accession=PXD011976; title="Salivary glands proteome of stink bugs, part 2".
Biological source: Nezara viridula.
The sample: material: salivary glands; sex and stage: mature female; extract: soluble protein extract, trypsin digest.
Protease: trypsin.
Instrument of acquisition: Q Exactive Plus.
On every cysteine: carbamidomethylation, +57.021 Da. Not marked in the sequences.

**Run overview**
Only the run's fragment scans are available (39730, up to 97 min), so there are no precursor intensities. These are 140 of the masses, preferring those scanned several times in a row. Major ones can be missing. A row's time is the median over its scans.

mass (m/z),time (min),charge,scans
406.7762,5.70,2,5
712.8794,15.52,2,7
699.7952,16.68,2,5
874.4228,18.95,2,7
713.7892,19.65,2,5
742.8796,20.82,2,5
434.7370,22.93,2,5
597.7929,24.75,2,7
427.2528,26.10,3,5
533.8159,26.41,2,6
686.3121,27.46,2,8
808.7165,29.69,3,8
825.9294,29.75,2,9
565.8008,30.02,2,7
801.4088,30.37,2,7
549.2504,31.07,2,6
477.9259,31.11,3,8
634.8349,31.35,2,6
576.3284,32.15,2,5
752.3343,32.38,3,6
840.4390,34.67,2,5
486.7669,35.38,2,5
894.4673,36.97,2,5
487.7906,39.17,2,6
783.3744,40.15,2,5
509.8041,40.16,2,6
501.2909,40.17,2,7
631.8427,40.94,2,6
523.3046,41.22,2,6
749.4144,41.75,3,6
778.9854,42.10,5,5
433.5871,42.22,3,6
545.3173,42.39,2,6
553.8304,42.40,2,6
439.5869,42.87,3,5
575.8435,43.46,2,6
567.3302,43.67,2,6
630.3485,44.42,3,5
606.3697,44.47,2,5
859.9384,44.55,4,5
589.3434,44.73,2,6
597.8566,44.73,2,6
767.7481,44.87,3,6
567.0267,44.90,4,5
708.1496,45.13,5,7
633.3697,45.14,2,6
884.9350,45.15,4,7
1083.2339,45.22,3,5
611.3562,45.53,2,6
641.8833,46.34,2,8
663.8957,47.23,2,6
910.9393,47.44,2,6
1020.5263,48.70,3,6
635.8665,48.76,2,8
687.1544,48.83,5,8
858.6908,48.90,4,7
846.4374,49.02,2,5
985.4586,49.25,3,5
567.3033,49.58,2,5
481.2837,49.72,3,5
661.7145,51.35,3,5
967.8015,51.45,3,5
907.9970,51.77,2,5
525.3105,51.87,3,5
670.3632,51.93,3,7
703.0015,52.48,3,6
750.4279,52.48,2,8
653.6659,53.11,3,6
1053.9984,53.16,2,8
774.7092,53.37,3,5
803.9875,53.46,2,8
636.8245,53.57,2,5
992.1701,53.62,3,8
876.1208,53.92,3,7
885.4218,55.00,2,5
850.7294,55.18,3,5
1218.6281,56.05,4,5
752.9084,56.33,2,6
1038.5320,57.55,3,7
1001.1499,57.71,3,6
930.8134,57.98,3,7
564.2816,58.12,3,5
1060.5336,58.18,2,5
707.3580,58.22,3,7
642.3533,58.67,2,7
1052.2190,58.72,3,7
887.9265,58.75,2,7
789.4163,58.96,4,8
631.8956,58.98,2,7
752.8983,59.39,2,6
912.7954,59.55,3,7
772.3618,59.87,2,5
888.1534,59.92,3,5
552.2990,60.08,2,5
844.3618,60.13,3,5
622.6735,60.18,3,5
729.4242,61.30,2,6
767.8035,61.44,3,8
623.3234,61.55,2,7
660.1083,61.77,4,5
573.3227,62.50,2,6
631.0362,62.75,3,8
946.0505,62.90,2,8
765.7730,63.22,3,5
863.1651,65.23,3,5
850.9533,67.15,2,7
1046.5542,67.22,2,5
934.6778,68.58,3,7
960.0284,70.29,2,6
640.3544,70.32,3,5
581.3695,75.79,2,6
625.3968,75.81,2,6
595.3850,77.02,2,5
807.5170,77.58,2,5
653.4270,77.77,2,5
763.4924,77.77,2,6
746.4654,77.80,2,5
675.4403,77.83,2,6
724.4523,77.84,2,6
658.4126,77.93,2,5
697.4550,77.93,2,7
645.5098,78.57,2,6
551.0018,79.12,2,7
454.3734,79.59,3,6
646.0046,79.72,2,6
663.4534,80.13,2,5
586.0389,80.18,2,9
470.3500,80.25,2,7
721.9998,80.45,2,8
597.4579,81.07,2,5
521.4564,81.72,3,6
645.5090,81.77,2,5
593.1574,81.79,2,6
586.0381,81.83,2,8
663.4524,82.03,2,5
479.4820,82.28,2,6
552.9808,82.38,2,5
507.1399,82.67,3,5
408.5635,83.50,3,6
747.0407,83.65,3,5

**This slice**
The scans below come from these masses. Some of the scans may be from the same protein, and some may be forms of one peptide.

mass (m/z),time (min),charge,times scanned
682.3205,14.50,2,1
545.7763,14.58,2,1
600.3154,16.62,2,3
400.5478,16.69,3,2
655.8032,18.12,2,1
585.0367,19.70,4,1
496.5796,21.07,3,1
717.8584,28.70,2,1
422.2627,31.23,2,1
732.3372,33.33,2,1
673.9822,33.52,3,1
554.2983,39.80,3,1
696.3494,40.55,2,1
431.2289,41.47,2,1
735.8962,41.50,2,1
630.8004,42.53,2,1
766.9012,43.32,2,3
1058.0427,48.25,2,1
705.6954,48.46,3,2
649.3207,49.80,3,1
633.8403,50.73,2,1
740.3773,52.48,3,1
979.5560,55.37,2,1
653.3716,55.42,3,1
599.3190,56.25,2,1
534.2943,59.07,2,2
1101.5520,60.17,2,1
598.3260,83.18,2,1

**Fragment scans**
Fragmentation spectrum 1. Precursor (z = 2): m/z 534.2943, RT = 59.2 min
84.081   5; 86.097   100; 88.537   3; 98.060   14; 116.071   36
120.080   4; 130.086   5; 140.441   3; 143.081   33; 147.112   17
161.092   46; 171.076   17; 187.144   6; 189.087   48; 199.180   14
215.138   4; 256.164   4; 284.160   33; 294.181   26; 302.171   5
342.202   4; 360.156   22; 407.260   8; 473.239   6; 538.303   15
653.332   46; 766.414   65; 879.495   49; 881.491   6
Annotation:
* 86.097 = L/I immonium
* 766.414 = y6
* 879.495 = y7
* 189.087 = b2
* 161.092 = a2
* 653.332 = y5
* 284.160 = b3-H2O
* 294.181 = y2
* 360.156 = internal LDM
* 171.076 = b2-H2O
* 147.112 = y1
* 538.303 = y4
* 407.260 = y3
* 473.239 = internal LLDM
* 187.144 = internal TL-CO
* 84.081 = K-NH3 immonium
* 302.171 = b3
* 130.086 = y1-NH3
* 215.138 = internal TL
* 342.202 = internal LLD
* 120.080 = F immonium
Peptide call: STLLDMLFK
Probability: 0.99
Also possible: none found
Source protein: guanylate kinase (NEZAVI_LOCUS8004, A0A9P0HAD3)

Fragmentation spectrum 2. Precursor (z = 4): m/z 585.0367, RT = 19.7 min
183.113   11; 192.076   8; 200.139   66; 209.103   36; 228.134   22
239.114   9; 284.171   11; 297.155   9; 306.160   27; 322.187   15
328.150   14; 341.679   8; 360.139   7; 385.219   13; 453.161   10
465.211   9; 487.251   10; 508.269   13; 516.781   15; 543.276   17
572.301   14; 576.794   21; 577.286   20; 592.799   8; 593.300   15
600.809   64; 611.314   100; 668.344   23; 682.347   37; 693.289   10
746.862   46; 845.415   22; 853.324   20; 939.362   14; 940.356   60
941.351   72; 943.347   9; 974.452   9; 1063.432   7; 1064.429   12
Annotation:
* 611.314 = y5
* 600.809 = b11 2+
* 746.862 = b13 2+
* 682.347 = y6
* 209.103 = b2
* 306.160 = y5 2+
* 845.415 = y7
* 322.187 = b3
* 593.300 = y5-H2O
* 328.150 = internal PET
* 572.301 = b10 2+
* 385.219 = y3
* 508.269 = b9 2+
* 284.171 = y2
* 465.211 = internal PETH
* 974.452 = y8
* 297.155 = y5-H2O 2+
* 239.114 = internal HT
* 341.679 = y6 2+
Peptide call: AHIIVHTDQQGYEYAPETHK
Probability: 0.99
Also possible: none found
Source protein: THD domain-containing protein (NEZAVI_LOCUS13833, A0A9P0HP71)

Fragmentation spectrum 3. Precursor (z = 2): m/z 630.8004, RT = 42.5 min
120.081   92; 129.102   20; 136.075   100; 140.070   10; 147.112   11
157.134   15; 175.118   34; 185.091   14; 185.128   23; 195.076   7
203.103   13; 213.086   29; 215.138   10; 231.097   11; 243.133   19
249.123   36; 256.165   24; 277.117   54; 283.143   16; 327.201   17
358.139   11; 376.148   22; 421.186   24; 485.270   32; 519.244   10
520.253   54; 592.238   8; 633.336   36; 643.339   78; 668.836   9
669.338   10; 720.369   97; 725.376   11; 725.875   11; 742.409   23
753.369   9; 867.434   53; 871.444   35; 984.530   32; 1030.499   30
Annotation:
* 136.075 = Y immonium
* 720.369 = y6
* 120.081 = F immonium
* 520.253 = y4
* 867.434 = y7
* 633.336 = y5
* 175.118 = y1
* 1030.499 = y8
* 213.086 = b2-H2O
* 421.186 = y3
* 376.148 = b3-H2O
* 203.103 = a2
* 231.097 = b2
Peptide call: ETYFSIVMDR
Probability: 0.99
Also possible: none found
Source protein: Succinate-CoA ligase subunit beta (NEZAVI_LOCUS12687, A0A9P0MTB1)
Further peaks fit a co-eluting peptide: FEIEVPEELR, 2+, precursor 630.83. Ions: b2 277.117, b4 519.244, y5 643.339, y6 742.409, y7 871.444, y8 984.530

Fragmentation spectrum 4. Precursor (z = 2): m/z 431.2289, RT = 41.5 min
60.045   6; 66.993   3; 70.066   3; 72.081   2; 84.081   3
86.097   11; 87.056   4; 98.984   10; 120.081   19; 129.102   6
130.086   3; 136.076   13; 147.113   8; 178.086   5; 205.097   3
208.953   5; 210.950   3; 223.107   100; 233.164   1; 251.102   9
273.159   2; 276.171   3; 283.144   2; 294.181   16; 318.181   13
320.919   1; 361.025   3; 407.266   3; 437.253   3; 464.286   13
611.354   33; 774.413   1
Annotation:
* 223.107 = a2
* 611.354 = y5
* 120.081 = F immonium
* 294.181 = y2
* 136.076 = Y immonium
* 464.286 = y4
* 318.181 = internal FGL
* 86.097 = L/I immonium
* 251.102 = b2
* 147.113 = y1
* 129.102 = y1-H2O
* 60.045 = a1
* 205.097 = internal FG
* 407.266 = y3
* 84.081 = K-NH3 immonium
* 276.171 = y2-H2O
* 130.086 = y1-NH3
* 774.413 = y6
Peptide call: SYFGLFK
Probability: 0.99
Also possible: none found
Source protein: THD domain-containing protein (NEZAVI_LOCUS13833, A0A9P0HP71)

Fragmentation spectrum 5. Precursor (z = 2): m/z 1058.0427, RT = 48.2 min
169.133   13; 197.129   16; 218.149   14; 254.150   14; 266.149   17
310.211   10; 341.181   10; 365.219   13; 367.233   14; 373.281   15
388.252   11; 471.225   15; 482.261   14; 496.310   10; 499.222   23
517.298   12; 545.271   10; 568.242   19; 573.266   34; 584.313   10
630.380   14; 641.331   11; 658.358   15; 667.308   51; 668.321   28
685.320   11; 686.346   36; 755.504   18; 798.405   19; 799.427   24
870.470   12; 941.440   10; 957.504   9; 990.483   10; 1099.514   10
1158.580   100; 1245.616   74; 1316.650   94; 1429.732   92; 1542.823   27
Annotation:
* 1158.580 = y12
* 1316.650 = y14
* 1429.732 = y15
* 1245.616 = y13
* 686.346 = b7
* 573.266 = b6
* 1542.823 = y16
* 799.427 = b8
* 197.129 = internal PV
* 658.358 = a7
* 254.150 = internal GPV
* 367.233 = internal GPVI
* 218.149 = y2
* 630.380 = y6
* 169.133 = internal PV-CO
* 517.298 = y5
* 870.470 = b9
* 388.252 = y4
* 545.271 = a6
* 990.483 = y10
* 310.211 = internal PVI
* 957.504 = b10
Peptide call: GFDGPVIIASPAGGMDIEAVAK
Probability: 0.90
Also possible: none found
Source protein: Succinate-CoA ligase subunit beta (NEZAVI_LOCUS12687, A0A9P0MTB1)

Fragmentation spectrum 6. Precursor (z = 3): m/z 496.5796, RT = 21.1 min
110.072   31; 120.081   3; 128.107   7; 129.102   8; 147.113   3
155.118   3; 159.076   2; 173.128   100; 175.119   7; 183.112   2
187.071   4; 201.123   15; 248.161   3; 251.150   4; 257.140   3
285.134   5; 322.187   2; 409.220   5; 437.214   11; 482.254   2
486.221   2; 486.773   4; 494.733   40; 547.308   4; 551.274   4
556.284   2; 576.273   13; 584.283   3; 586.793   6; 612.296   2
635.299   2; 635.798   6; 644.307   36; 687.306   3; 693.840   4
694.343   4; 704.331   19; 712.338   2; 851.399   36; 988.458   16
Annotation:
* 173.128 = a2
* 494.733 = y8 2+
* 851.399 = y7
* 644.307 = y11 2+
* 110.072 = H immonium
* 704.331 = y6
* 988.458 = y8
* 201.123 = b2
* 576.273 = y5
* 437.214 = internal DAIH
* 175.119 = y1
* 586.793 = y10 2+
* 635.798 = y11-NH3 2+
* 285.134 = internal HF
* 551.274 = y9 2+
* 187.071 = internal DA
* 694.343 = y12 2+ M+1
* 693.840 = y12 2+
* 251.150 = internal IH
* 687.306 = y6-NH3
* 257.140 = internal HF-CO
* 120.081 = F immonium
* 635.299 = y11-H2O 2+
* 486.221 = y8-NH3 2+
* 159.076 = internal DA-CO
* 183.112 = b2-H2O
* 322.187 = internal AIH
Peptide call: TVDAIHFQGNTER
Probability: 0.99
Also possible: none found
Source protein: THD domain-containing protein (NEZAVI_LOCUS13833, A0A9P0HP71)

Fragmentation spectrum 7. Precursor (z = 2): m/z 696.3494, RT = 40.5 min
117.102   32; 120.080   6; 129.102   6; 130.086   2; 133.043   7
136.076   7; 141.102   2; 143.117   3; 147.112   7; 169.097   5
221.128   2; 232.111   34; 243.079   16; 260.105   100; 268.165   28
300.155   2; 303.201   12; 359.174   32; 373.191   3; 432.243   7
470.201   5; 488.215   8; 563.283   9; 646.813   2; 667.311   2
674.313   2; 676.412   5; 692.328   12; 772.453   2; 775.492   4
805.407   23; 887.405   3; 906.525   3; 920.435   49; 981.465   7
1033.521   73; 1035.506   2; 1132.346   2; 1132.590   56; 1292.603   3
Annotation:
* 260.105 = b2
* 1033.521 = y9
* 1132.590 = y10
* 920.435 = y8
* 232.111 = a2
* 359.174 = b3
* 805.407 = y7
* 692.328 = y6
* 303.201 = y3
* 563.283 = y5
* 488.215 = internal CVLD
* 147.112 = y1
* 432.243 = y4
* 133.043 = C(cam) immonium
* 129.102 = y1-H2O
* 373.191 = internal CVL
* 646.813 = y11 2+
* 130.086 = y1-NH3
* 674.313 = y6-H2O
Peptide call: VCVLDIEMEGVK
Probability: 0.99
Also possible: none found
Source protein: guanylate kinase (NEZAVI_LOCUS8004, A0A9P0HAD3)

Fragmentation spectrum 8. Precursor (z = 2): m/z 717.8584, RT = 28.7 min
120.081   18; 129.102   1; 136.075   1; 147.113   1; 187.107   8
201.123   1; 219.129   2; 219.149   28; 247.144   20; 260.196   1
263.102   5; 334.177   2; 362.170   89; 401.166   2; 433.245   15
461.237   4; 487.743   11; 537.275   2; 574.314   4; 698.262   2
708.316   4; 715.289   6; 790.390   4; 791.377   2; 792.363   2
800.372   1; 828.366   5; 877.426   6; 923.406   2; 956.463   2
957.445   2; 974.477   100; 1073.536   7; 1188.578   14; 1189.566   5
Annotation:
* 974.477 = y9
* 362.170 = b3
* 219.149 = a2
* 247.144 = b2
* 120.081 = F immonium
* 433.245 = a4
* 1188.578 = y11
* 487.743 = y9 2+
* 1073.536 = y10
* 877.426 = y8
* 263.102 = internal FD
* 461.237 = b4
* 790.390 = y7
* 574.314 = y5
* 956.463 = y9-H2O
* 537.275 = y10 2+
* 401.166 = internal PSSE
* 334.177 = a3
* 147.113 = y1
* 129.102 = y1-H2O
* 260.196 = y2
Peptide call: VFDVPSSENAEIK
Probability: 0.99
Also possible: none found
Source protein: THD domain-containing protein (NEZAVI_LOCUS13833, A0A9P0HP71)

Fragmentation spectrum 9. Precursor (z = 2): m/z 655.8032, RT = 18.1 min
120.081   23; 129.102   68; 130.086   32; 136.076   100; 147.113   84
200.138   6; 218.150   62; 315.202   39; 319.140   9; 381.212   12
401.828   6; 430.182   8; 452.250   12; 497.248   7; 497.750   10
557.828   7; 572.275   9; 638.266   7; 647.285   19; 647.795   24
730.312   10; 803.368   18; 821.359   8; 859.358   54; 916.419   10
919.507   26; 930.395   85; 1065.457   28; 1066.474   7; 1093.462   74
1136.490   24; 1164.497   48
Annotation:
* 136.076 = Y immonium
* 930.395 = b7
* 147.113 = y1
* 1093.462 = b8
* 129.102 = y1-H2O
* 218.150 = y2
* 859.358 = b6
* 1164.497 = b9
* 130.086 = y1-NH3
* 1065.457 = a8
* 1136.490 = y9-H2O
* 647.285 = precursor-NH3 2+
* 381.212 = y3
* 452.250 = y4
* 730.312 = b5
* 430.182 = b6 2+
* 200.138 = y2-H2O
Peptide call: RWEEEEAYAK
Probability: 0.99
Also possible: none found
Source protein: Protein CASC3 (NEZAVI_LOCUS3470, A0A9P0E6S9)

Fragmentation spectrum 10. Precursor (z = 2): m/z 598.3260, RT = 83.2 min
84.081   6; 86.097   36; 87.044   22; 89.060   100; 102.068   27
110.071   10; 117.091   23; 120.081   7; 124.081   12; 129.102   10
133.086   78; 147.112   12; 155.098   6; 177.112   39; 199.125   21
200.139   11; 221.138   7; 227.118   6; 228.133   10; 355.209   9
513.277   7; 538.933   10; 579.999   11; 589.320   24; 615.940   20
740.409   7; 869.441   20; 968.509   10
Annotation: nothing assigned
Peptide call: none found

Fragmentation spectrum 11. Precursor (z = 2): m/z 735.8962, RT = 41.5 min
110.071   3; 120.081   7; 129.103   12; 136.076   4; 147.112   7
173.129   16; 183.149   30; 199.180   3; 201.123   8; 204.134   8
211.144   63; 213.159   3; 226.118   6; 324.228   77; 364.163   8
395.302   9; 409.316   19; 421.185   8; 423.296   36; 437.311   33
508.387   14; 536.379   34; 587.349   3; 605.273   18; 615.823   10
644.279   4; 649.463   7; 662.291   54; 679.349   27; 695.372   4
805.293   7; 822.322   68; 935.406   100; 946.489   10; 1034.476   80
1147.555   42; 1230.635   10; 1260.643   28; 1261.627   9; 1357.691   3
Annotation:
* 935.406 = y9
* 1034.476 = y10
* 324.228 = b3
* 822.322 = y8
* 211.144 = b2
* 662.291 = y7
* 1147.555 = y11
* 423.296 = internal PLLV
* 536.379 = b5
* 437.311 = b4
* 183.149 = a2
* 1260.643 = y12
* 679.349 = y13 2+
* 409.316 = a4
* 605.273 = y6
* 508.387 = a5
* 129.103 = y1-H2O
* 421.185 = y4
* 204.134 = y2
* 364.163 = y3
* 147.112 = y1
* 805.293 = y8-NH3
* 649.463 = b6
* 644.279 = y7-H2O
* 1357.691 = y13
* 213.159 = internal LV
Peptide call: LPLLVICGPSGCGK
Probability: 0.99
Also possible: none found
Source protein: guanylate kinase (NEZAVI_LOCUS8004, A0A9P0HAD3)

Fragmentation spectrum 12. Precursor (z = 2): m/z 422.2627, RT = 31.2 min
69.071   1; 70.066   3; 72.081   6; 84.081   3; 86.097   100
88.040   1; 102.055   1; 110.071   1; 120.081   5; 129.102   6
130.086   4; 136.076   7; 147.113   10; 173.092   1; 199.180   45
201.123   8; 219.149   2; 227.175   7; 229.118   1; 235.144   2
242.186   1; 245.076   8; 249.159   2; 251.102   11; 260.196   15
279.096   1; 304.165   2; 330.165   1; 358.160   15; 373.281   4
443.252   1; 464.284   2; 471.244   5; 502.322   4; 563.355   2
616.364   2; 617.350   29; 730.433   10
Annotation:
* 86.097 = L/I immonium
* 199.180 = a2
* 617.350 = y5
* 358.160 = internal IDE
* 260.196 = y2
* 147.113 = y1
* 730.433 = y6
* 245.076 = internal DE
* 201.123 = internal ID-CO
* 227.175 = b2
* 129.102 = y1-H2O
* 471.244 = b4
* 130.086 = y1-NH3
* 502.322 = y4
* 373.281 = y3
* 84.081 = K-NH3 immonium
* 443.252 = a4
* 88.040 = D immonium
* 229.118 = internal ID
* 242.186 = y2-H2O
* 102.055 = E immonium
Peptide call: LIDELLK
Probability: 0.50
Also possible: IIDEILK (confidence 0.50)
I/L variants: identical fragment masses.
Source protein: guanylate kinase (NEZAVI_LOCUS8004, A0A9P0HAD3)

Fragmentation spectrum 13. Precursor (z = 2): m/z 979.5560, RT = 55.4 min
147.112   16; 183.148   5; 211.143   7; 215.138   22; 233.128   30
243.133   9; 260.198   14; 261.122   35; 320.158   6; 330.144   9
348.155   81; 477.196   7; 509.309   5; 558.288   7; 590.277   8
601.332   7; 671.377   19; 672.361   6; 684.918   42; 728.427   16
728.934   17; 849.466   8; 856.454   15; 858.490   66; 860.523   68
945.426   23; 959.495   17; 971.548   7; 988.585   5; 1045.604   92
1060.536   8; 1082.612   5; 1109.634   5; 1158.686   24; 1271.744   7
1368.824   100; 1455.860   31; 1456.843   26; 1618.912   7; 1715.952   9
Annotation:
* 1368.824 = y12
* 1045.604 = y9
* 348.155 = internal PYS
* 860.523 = y7
* 858.490 = y15 2+
* 684.918 = y12 2+
* 261.122 = internal PY
* 1455.860 = y13
* 233.128 = internal PY-CO
* 1158.686 = y10
* 215.138 = a2
* 671.377 = internal PYSPLL
* 728.934 = y13 2+ M+1
* 147.112 = y1
* 728.427 = y13 2+
* 260.198 = y2
* 330.144 = internal PYS-H2O
* 1715.952 = y15
* 243.133 = b2
* 590.277 = b5
* 601.332 = internal PYNLI
* 1618.912 = y14
* 558.288 = internal PYSPL
* 971.548 = y8-NH3
* 211.143 = internal IP
* 509.309 = internal PLLGQ
* 988.585 = y8
* 183.148 = internal IP-CO
Peptide call: EIPYSPLLGQPYNLIIK
Probability: 0.99
Also possible: none found
Source protein: THD domain-containing protein (NEZAVI_LOCUS13833, A0A9P0HP71)

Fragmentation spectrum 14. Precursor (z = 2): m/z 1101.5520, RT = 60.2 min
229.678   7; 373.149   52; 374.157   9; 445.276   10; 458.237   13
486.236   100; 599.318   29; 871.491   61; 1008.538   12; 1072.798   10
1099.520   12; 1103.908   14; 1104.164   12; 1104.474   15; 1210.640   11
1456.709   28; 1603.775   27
Annotation:
* 486.236 = b4
* 871.491 = y8
* 373.149 = b3
* 599.318 = b5
* 1456.709 = y13
* 1603.775 = y14
* 458.237 = a4
* 1008.538 = y9
* 1210.640 = y11
* 445.276 = y4
Peptide call: [-17.0265]-QNFLLFDMTTHPLTDNLAK
Probability: 0.90
Also possible: none found
Source protein: Golgi phosphoprotein 3 (NEZAVI_LOCUS3901, A0A9P0EDP0)

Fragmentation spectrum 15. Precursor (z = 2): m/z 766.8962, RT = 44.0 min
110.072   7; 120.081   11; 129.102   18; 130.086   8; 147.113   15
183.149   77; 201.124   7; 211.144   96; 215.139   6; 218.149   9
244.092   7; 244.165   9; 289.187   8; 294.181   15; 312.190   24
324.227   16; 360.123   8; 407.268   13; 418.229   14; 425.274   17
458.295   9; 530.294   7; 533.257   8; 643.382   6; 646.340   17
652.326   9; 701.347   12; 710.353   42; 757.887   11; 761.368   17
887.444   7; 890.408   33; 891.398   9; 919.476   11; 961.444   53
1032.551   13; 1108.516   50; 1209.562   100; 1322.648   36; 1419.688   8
Annotation:
* 1209.562 = y11
* 211.144 = b2
* 183.149 = a2
* 961.444 = y9
* 1108.516 = y10
* 710.353 = y13 2+
* 1322.648 = y12
* 890.408 = y8
* 312.190 = internal PIT
* 129.102 = y1-H2O
* 761.368 = y7
* 646.340 = y6
* 425.274 = b4
* 324.227 = b3
* 294.181 = internal PIT-H2O
* 147.113 = y1
* 418.229 = y4
* 407.268 = b4-H2O
* 701.347 = y13-H2O 2+
* 120.081 = F immonium
* 757.887 = precursor-H2O 2+
* 218.149 = y2
* 533.257 = y5
* 289.187 = y3
* 130.086 = y1-NH3
* 1419.688 = y13
* 887.444 = b8
* 201.124 = y2-NH3
* 530.294 = internal PITFA
* 215.139 = internal IT
* 643.382 = b6
Peptide call: LPITFAEDLDEAAK
Probability: 0.99
Also possible: none found
Source protein: Succinate-CoA ligase subunit beta (NEZAVI_LOCUS12687, A0A9P0MTB1)

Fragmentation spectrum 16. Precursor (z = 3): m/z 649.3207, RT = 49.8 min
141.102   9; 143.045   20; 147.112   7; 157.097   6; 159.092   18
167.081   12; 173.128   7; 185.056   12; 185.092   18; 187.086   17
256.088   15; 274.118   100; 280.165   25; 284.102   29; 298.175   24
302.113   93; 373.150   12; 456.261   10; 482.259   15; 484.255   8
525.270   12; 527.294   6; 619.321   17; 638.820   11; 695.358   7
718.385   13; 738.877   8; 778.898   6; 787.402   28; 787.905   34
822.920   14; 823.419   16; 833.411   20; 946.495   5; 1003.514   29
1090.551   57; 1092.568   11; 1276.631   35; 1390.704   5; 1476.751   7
Annotation:
* 274.118 = a2
* 302.113 = b2
* 1090.551 = y10
* 1276.631 = y11
* 787.905 = y14 2+ M+1
* 1003.514 = y9
* 284.102 = b2-H2O
* 787.402 = y14 2+
* 280.165 = internal PSL-H2O
* 298.175 = internal PSL
* 833.411 = y7
* 159.092 = W immonium
* 185.092 = internal PS
* 619.321 = y5
* 823.419 = y15 2+ M+1
* 482.259 = y4
* 822.920 = y15 2+
* 718.385 = y6
* 167.081 = internal PS-H2O
* 525.270 = y14 3+
* 373.150 = b3
* 638.820 = y11 2+
* 484.255 = internal PSLW
* 738.877 = y13 2+
* 1476.751 = y13
* 695.358 = y12 2+
* 147.112 = y1
* 157.097 = internal PS-CO
* 778.898 = y14-NH3 2+
* 946.495 = y8
Peptide call: DWAPSLWSGIDVHSTFK
Probability: 0.99
Also possible: none found
Source protein: THD domain-containing protein (NEZAVI_LOCUS13833, A0A9P0HP71)

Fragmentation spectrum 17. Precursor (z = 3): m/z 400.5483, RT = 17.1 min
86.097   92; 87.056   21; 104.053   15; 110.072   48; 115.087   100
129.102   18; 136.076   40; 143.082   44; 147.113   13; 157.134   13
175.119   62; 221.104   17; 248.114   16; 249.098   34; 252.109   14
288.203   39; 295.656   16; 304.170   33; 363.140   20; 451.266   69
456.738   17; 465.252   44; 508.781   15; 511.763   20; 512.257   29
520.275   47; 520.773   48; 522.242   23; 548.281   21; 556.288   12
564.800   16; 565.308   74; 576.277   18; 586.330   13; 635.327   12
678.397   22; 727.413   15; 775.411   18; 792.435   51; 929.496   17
Annotation:
* 115.087 = a2
* 86.097 = L/I immonium
* 565.308 = y4
* 451.266 = y3
* 175.119 = y1
* 792.435 = y6
* 110.072 = H immonium
* 143.082 = b2
* 465.252 = y7 2+
* 136.076 = Y immonium
* 288.203 = y2
* 522.242 = b5
* 678.397 = y5
* 87.056 = N immonium
* 548.281 = y4-NH3
* 775.411 = y6-NH3
* 929.496 = y7
* 456.738 = y7-NH3 2+
* 564.800 = y9 2+
* 252.109 = internal HN
* 635.327 = b6
* 556.288 = y9-NH3 2+
Peptide call: AAQHNLNYIR
Probability: 0.99
Also possible: none found
Source protein: Succinate-CoA ligase subunit beta (NEZAVI_LOCUS12687, A0A9P0MTB1)

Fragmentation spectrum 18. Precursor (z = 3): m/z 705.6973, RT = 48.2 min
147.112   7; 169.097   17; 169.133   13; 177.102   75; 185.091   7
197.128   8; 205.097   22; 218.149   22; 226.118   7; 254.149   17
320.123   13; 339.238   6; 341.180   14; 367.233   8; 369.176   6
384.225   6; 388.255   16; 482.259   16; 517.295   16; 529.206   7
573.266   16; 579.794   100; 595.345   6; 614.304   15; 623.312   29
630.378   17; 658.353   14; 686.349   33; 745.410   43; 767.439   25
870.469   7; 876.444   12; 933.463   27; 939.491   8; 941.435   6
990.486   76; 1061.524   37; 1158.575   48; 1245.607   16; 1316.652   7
Same neutral mass as scan 5, at another charge and at about the same time. The peaks in common include scan 5's y2, y4, y5, y6, y10, y12, y13 and y14.
Annotation:
* 579.794 = y12 2+
* 990.486 = y10
* 177.102 = a2
* 1158.575 = y12
* 745.410 = y7
* 1061.524 = y11
* 686.349 = b7
* 623.312 = y13 2+
* 933.463 = y9
* 205.097 = b2
* 218.149 = y2
* 630.378 = y6
* 169.097 = internal PA
* 254.149 = internal GPV
* 388.255 = y4
* 517.295 = y5
* 573.266 = b6
* 1245.607 = y13
* 614.304 = y13-H2O 2+
* 658.353 = a7
* 169.133 = internal PV-CO
* 320.123 = b3
* 876.444 = y8
* 197.128 = internal PV
* 367.233 = internal GPVI
* 939.491 = b10-H2O
* 147.112 = y1
* 870.469 = b9
* 185.091 = internal SP
* 1316.652 = y14
* 529.206 = internal PAGGMD
* 226.118 = internal PAG
* 369.176 = internal DGPV
Peptide call: GFDGPVIIASPAGGMDIEAVAK
Probability: 0.99
Also possible: none found
Source protein: Succinate-CoA ligase subunit beta (NEZAVI_LOCUS12687, A0A9P0MTB1)

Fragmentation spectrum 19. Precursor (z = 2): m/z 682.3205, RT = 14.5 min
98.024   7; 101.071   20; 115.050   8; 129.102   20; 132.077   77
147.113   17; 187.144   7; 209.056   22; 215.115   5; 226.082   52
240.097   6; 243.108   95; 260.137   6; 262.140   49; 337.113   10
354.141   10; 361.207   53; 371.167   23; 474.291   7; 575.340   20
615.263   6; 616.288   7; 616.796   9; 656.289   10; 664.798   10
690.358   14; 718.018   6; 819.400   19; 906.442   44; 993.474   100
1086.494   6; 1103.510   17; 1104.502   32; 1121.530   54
Annotation:
* 993.474 = y9
* 243.108 = b2
* 1121.530 = y10
* 361.207 = y3
* 226.082 = b2-NH3
* 262.140 = y2
* 906.442 = y8
* 1104.502 = y10-NH3
* 371.167 = b3
* 129.102 = y1-H2O
* 101.071 = Q immonium
* 575.340 = y5
* 819.400 = y7
* 147.113 = y1
* 1103.510 = y10-H2O
* 354.141 = b3-NH3
* 616.796 = y11-H2O 2+ M+1
* 616.288 = y11-H2O 2+
* 474.291 = y4
* 215.115 = a2
Peptide call: NQQSSEDTIVDK
Probability: 0.99
Also possible: none found
Source protein: Protein CASC3 (NEZAVI_LOCUS3470, A0A9P0E6S9)

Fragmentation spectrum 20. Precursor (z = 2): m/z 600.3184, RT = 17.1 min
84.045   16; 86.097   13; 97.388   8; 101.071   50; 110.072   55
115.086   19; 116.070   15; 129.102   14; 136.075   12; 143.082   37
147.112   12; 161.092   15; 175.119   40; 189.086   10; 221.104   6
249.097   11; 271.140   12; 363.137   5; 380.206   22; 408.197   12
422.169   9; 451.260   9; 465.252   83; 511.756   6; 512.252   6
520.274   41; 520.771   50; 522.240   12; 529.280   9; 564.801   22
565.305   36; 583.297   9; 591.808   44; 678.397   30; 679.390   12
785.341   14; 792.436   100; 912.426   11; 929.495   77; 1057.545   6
The same neutral mass as scan 17, at another charge and at about the same time. Recurring here: that scan's y1, y3, y4, y5, y6, y7, y7 2+ and y9 2+.
Annotation:
* 792.436 = y6
* 465.252 = y7 2+
* 929.495 = y7
* 110.072 = H immonium
* 520.771 = y8-NH3 2+
* 101.071 = Q immonium
* 591.808 = precursor-NH3 2+
* 175.119 = y1
* 143.082 = b2
* 565.305 = y4
* 678.397 = y5
* 564.801 = y9 2+
* 380.206 = a4
* 115.086 = a2
* 84.045 = Q-NH3 immonium
* 86.097 = L/I immonium
* 408.197 = b4
* 136.075 = Y immonium
* 271.140 = b3
* 522.240 = b5
* 912.426 = b8
* 529.280 = y8 2+
* 451.260 = y3
* 1057.545 = y8
Peptide call: AAQHNLNYIR
Probability: 0.99
Also possible: none found
Source protein: Succinate-CoA ligase subunit beta (NEZAVI_LOCUS12687, A0A9P0MTB1)

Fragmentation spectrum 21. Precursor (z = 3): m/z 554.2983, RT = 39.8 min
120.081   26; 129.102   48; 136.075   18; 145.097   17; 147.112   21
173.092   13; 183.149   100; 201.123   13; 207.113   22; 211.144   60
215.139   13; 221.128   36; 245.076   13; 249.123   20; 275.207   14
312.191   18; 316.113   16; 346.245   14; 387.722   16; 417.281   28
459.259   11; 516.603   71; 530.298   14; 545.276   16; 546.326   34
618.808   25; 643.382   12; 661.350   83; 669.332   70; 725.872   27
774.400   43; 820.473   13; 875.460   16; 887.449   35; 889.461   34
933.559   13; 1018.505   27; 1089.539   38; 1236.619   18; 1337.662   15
Against scan 15, this peptide measures about 128.10 Da heavier. Shared peaks include scan 15's b2, b6, b8 and y1. Moved by the same mass: that scan's y2 to 346.245 (y3 here), y3 to 417.281 (y4 here), y4 to 546.326 (y5 here), y5 to 661.350 (y6 here), y7 to 889.461 (y8 here).
Annotation:
* 183.149 = a2
* 661.350 = y6
* 516.603 = y14 3+
* 669.332 = y12 2+
* 211.144 = b2
* 129.102 = y1-H2O
* 774.400 = y14 2+
* 1089.539 = y10
* 221.128 = internal TF-CO
* 887.449 = b8
* 546.326 = y5
* 889.461 = y8
* 417.281 = y4
* 1018.505 = y9
* 725.872 = y13 2+
* 120.081 = F immonium
* 618.808 = y11 2+
* 147.112 = y1
* 249.123 = internal TF
* 1236.619 = y11
* 312.191 = internal PIT
* 545.276 = y10 2+
* 387.722 = y7 2+
* 316.113 = internal AED
* 1337.662 = y12
* 530.298 = internal PITFA
* 346.245 = y3
* 275.207 = y2
* 245.076 = internal ED
* 215.139 = internal IT
* 643.382 = b6
* 459.259 = internal PITF
Peptide call: LPITFAEDLDEAAKK
Probability: 0.99
Also possible: none found
Source protein: Succinate-CoA ligase subunit beta (NEZAVI_LOCUS12687, A0A9P0MTB1)

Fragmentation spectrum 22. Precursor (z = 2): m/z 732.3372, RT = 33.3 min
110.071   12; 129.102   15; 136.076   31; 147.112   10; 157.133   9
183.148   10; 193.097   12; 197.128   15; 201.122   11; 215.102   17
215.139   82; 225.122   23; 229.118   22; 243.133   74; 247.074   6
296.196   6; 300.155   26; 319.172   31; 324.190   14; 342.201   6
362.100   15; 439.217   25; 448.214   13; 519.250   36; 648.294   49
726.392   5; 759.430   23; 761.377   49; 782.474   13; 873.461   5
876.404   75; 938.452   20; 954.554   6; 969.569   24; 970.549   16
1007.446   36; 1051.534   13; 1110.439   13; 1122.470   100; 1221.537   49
Annotation:
* 1122.470 = y10
* 215.139 = a2
* 876.404 = y8
* 243.133 = b2
* 761.377 = y7
* 1221.537 = y11
* 648.294 = y6
* 1007.446 = y9
* 519.250 = y5
* 319.172 = y3
* 439.217 = b4-H2O
* 225.122 = b2-H2O
* 229.118 = internal DL
* 215.102 = internal VD
* 362.100 = internal DMD
* 324.190 = b3-H2O
* 448.214 = y4
* 201.122 = internal DL-CO
* 247.074 = internal DM
* 342.201 = b3
Peptide call: ELVDMDLEAESGR
Probability: 0.99
Also possible: none found
Source protein: Golgi phosphoprotein 3 (NEZAVI_LOCUS3901, A0A9P0EDP0)

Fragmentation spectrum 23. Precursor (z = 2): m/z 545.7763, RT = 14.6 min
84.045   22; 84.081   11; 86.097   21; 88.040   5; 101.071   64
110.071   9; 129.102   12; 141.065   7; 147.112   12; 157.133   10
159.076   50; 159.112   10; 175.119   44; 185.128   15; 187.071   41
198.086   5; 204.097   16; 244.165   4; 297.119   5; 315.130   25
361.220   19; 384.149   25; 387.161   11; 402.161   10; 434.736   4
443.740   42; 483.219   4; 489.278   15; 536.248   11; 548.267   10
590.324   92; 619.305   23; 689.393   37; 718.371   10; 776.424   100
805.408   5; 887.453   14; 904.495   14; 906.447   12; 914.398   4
Annotation:
* 776.424 = y7
* 590.324 = y5
* 101.071 = Q immonium
* 159.076 = a2
* 175.119 = y1
* 443.740 = y8-H2O 2+
* 187.071 = b2
* 689.393 = y6
* 384.149 = b4-H2O
* 315.130 = b3
* 84.045 = Q-NH3 immonium
* 361.220 = y3
* 489.278 = y4
* 887.453 = y8-NH3
* 402.161 = b4
* 297.119 = b3-H2O
* 88.040 = a1
* 483.219 = b5-H2O
Peptide call: DAQSVTQSVR
Probability: 0.99
Also possible: none found
Source protein: Protein CASC3 (NEZAVI_LOCUS3470, A0A9P0E6S9)

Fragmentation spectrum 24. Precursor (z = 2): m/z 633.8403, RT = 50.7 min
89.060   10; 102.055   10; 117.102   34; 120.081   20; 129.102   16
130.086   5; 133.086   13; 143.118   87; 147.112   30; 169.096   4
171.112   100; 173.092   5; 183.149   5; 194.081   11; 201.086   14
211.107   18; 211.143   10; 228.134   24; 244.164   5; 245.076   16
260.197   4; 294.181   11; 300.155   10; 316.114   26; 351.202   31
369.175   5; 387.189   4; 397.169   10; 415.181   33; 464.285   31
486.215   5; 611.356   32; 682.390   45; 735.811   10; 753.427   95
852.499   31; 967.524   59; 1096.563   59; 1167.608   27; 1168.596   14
Annotation:
* 171.112 = b2
* 753.427 = y7
* 143.118 = a2
* 1096.563 = y10
* 967.524 = y9
* 682.390 = y6
* 415.181 = b4
* 611.356 = y5
* 852.499 = y8
* 351.202 = y3
* 464.285 = y4
* 147.112 = y1
* 1167.608 = y11
* 316.114 = internal AED
* 120.081 = F immonium
* 129.102 = y1-H2O
* 245.076 = internal ED
* 201.086 = internal AE
* 294.181 = y2
* 300.155 = b3
* 102.055 = E immonium
* 397.169 = b4-H2O
* 173.092 = internal AE-CO
* 130.086 = y1-NH3
* 387.189 = a4
Peptide call: VAEDVAAFLGFK
Probability: 0.99
Also possible: none found
Source protein: Succinate-CoA ligase subunit beta (NEZAVI_LOCUS12687, A0A9P0MTB1)

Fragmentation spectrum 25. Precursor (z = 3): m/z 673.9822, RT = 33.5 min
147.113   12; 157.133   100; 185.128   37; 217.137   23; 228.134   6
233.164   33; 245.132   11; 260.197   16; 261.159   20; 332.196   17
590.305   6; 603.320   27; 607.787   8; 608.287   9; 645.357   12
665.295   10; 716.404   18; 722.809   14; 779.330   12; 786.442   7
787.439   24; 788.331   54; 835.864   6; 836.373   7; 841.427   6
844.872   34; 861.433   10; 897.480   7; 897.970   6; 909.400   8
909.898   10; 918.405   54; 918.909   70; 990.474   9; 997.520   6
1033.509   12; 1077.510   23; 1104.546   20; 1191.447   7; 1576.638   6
Annotation:
* 157.133 = a2
* 918.909 = y15 2+ M+1
* 788.331 = y13 2+
* 918.405 = y15 2+
* 185.128 = b2
* 844.872 = y14 2+
* 233.164 = internal IF-CO
* 1077.510 = y9
* 217.137 = internal LM-CO
* 261.159 = internal IF
* 332.196 = b3
* 260.197 = y2
* 722.809 = y12 2+
* 147.113 = y1
* 779.330 = y13-H2O 2+
* 645.357 = y5
* 245.132 = internal LM
* 665.295 = y11 2+
* 909.898 = y15-NH3 2+
* 861.433 = y7
* 608.287 = y10 2+ M+1
* 990.474 = y8
* 607.787 = y10 2+
* 909.400 = y15-H2O 2+
* 836.373 = y14-NH3 2+
* 835.864 = y14-H2O 2+
Peptide call: AIFLMDDHSETDQQELK
Probability: 0.99
Also possible: none found
Source protein: Succinate-CoA ligase subunit beta (NEZAVI_LOCUS12687, A0A9P0MTB1)

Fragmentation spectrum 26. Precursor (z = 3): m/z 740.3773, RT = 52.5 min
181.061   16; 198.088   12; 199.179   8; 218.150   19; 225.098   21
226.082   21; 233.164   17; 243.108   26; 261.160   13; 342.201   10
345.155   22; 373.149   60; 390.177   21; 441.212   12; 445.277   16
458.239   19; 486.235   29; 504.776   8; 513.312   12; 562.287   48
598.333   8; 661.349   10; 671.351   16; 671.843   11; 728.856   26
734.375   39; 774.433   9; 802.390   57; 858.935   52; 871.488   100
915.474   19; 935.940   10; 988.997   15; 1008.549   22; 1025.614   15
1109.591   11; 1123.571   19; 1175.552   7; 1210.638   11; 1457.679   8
Relative to scan 14, this peptide measures about 17.02 Da heavier. Shared peaks include scan 14's y4, y8, y9 and y11. Shifted by that mass: that scan's b3 to 390.177.
Annotation:
* 871.488 = y8
* 373.149 = b3-NH3
* 802.390 = y14 2+
* 858.935 = y15 2+
* 734.375 = precursor-H2O 3+
* 486.235 = b4-NH3
* 243.108 = b2
* 728.856 = y13 2+
* 1008.549 = y9
* 225.098 = b2-H2O
* 226.082 = b2-NH3
* 390.177 = b3
* 218.150 = y2
* 915.474 = y16 2+
* 233.164 = internal FL-CO
* 445.277 = y4
* 261.160 = internal FL
* 1210.638 = y11
* 1109.591 = y10
* 661.349 = y6
* 935.940 = b16-H2O 2+
* 774.433 = y7
* 598.333 = b5-H2O
* 504.776 = y9 2+
Peptide call: QNFLLFDMTTHPLTDNLAK
Probability: 0.99
Also possible: none found
Source protein: Golgi phosphoprotein 3 (NEZAVI_LOCUS3901, A0A9P0EDP0)

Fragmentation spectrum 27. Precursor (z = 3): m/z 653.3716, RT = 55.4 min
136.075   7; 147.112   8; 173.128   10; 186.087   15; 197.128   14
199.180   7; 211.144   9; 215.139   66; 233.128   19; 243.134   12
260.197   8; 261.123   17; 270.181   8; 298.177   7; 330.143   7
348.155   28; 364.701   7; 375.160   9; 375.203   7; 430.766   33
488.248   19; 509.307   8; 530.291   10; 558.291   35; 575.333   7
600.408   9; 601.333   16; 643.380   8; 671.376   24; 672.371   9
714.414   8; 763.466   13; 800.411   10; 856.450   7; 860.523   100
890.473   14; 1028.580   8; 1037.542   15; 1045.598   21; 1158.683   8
The same neutral mass as scan 13, in a different charge state and at about the same time. The peaks in common include scan 13's b2, y1, y2, y7, y9 and y10.
Annotation:
* 860.523 = y7
* 215.139 = a2
* 558.291 = internal PYSPL
* 430.766 = y7 2+
* 348.155 = internal PYS
* 671.376 = internal PYSPLL
* 1045.598 = y9
* 233.128 = internal PY-CO
* 488.248 = internal PYNL
* 261.123 = internal PY
* 601.333 = internal PYNLI
* 186.087 = internal GQ
* 763.466 = y6
* 243.134 = b2
* 800.411 = b7
* 211.144 = internal IP
* 600.408 = y5
* 260.197 = y2
* 147.112 = y1
* 1028.580 = y9-NH3
* 509.307 = internal PLLGQ
* 1158.683 = y10
* 714.414 = internal PYNLII
* 330.143 = internal PYS-H2O
* 136.075 = Y immonium
* 298.177 = internal SPL
Peptide call: EIPYSPLLGQPYNLIIK
Probability: 0.99
Also possible: none found
Source protein: THD domain-containing protein (NEZAVI_LOCUS13833, A0A9P0HP71)

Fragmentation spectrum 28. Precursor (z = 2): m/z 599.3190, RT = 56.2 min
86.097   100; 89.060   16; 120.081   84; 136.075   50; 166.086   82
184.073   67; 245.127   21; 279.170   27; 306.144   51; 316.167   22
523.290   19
Annotation:
* 86.097 = L/I immonium
* 120.081 = F immonium
* 166.086 = y1
* 306.144 = b3
* 136.075 = Y immonium
* 279.170 = y2
* 316.167 = internal APF
* 245.127 = internal PF
* 523.290 = y4
Peptide call: AAYVAQAPFLF
Probability: 0.90
Also possible: none found
Source protein: Neuropeptide (NEZAVI_LOCUS5257, A0A9P0EB11)

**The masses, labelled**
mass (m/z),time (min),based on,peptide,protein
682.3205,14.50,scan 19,NQQSSEDTIVDK,Protein CASC3 (A0A9P0E6S9)
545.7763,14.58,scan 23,DAQSVTQSVR,Protein CASC3 (A0A9P0E6S9)
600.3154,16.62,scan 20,AAQHNLNYIR,Succinate-CoA ligase subunit beta (A0A9P0MTB1)
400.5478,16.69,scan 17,AAQHNLNYIR,Succinate-CoA ligase subunit beta (A0A9P0MTB1)
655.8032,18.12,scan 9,RWEEEEAYAK,Protein CASC3 (A0A9P0E6S9)
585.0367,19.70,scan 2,AHIIVHTDQQGYEYAPETHK,THD domain-containing protein (A0A9P0HP71)
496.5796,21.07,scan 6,TVDAIHFQGNTER,THD domain-containing protein (A0A9P0HP71)
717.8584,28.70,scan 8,VFDVPSSENAEIK,THD domain-containing protein (A0A9P0HP71)
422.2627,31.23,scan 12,LIDELLK (I or L uncertain),guanylate kinase (A0A9P0HAD3)
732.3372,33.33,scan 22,ELVDMDLEAESGR,Golgi phosphoprotein 3 (A0A9P0EDP0)
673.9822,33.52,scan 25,AIFLMDDHSETDQQELK,Succinate-CoA ligase subunit beta (A0A9P0MTB1)
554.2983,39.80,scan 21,LPITFAEDLDEAAKK,Succinate-CoA ligase subunit beta (A0A9P0MTB1)
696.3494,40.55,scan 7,VCVLDIEMEGVK,guanylate kinase (A0A9P0HAD3)
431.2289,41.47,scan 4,SYFGLFK,THD domain-containing protein (A0A9P0HP71)
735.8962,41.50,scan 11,LPLLVICGPSGCGK,guanylate kinase (A0A9P0HAD3)
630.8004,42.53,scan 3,ETYFSIVMDR,Succinate-CoA ligase subunit beta (A0A9P0MTB1)
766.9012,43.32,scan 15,LPITFAEDLDEAAK,Succinate-CoA ligase subunit beta (A0A9P0MTB1)
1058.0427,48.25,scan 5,GFDGPVIIASPAGGMDIEAVAK,Succinate-CoA ligase subunit beta (A0A9P0MTB1)
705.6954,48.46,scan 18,GFDGPVIIASPAGGMDIEAVAK,Succinate-CoA ligase subunit beta (A0A9P0MTB1)
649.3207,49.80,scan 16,DWAPSLWSGIDVHSTFK,THD domain-containing protein (A0A9P0HP71)
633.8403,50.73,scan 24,VAEDVAAFLGFK,Succinate-CoA ligase subunit beta (A0A9P0MTB1)
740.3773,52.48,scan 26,QNFLLFDMTTHPLTDNLAK,Golgi phosphoprotein 3 (A0A9P0EDP0)
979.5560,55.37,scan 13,EIPYSPLLGQPYNLIIK,THD domain-containing protein (A0A9P0HP71)
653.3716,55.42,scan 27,EIPYSPLLGQPYNLIIK,THD domain-containing protein (A0A9P0HP71)
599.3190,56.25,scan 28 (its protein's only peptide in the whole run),AAYVAQAPFLF,Neuropeptide (A0A9P0EB11) (rests on one peptide)
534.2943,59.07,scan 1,STLLDMLFK,guanylate kinase (A0A9P0HAD3)
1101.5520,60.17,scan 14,[-17.0265]-QNFLLFDMTTHPLTDNLAK,Golgi phosphoprotein 3 (A0A9P0EDP0)
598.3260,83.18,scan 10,unknown,-

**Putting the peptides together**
- Scans 1, 7, 11 and 12: 4 peptides of guanylate kinase (NEZAVI_LOCUS8004, A0A9P0HAD3). These scans cover residues 11-33, 104-115 and 192-198 of its 209 residues.
- Scans 2, 4, 6, 8, 13, 16 and 27: 6 peptides of THD domain-containing protein (NEZAVI_LOCUS13833, A0A9P0HP71). These scans cover residues 113-129, 145-164, 172-184, 214-230 and 329-348 of its 349 residues.
- Scans 3, 5, 15, 17, 18, 20, 21, 24 and 25: 7 peptides of Succinate-CoA ligase subunit beta (NEZAVI_LOCUS12687, A0A9P0MTB1). These scans cover residues 32-63, 84-95, 153-179 and 291-305 of its 312 residues.
- Scans 9, 19 and 23: 3 peptides of Protein CASC3 (NEZAVI_LOCUS3470, A0A9P0E6S9). These scans cover residues 213-222, 285-294 and 379-390 of its 551 residues.
- Scans 14, 22 and 26: 2 peptides of Golgi phosphoprotein 3 (NEZAVI_LOCUS3901, A0A9P0EDP0). These scans cover residues 179-197 and 257-269 of its 285 residues.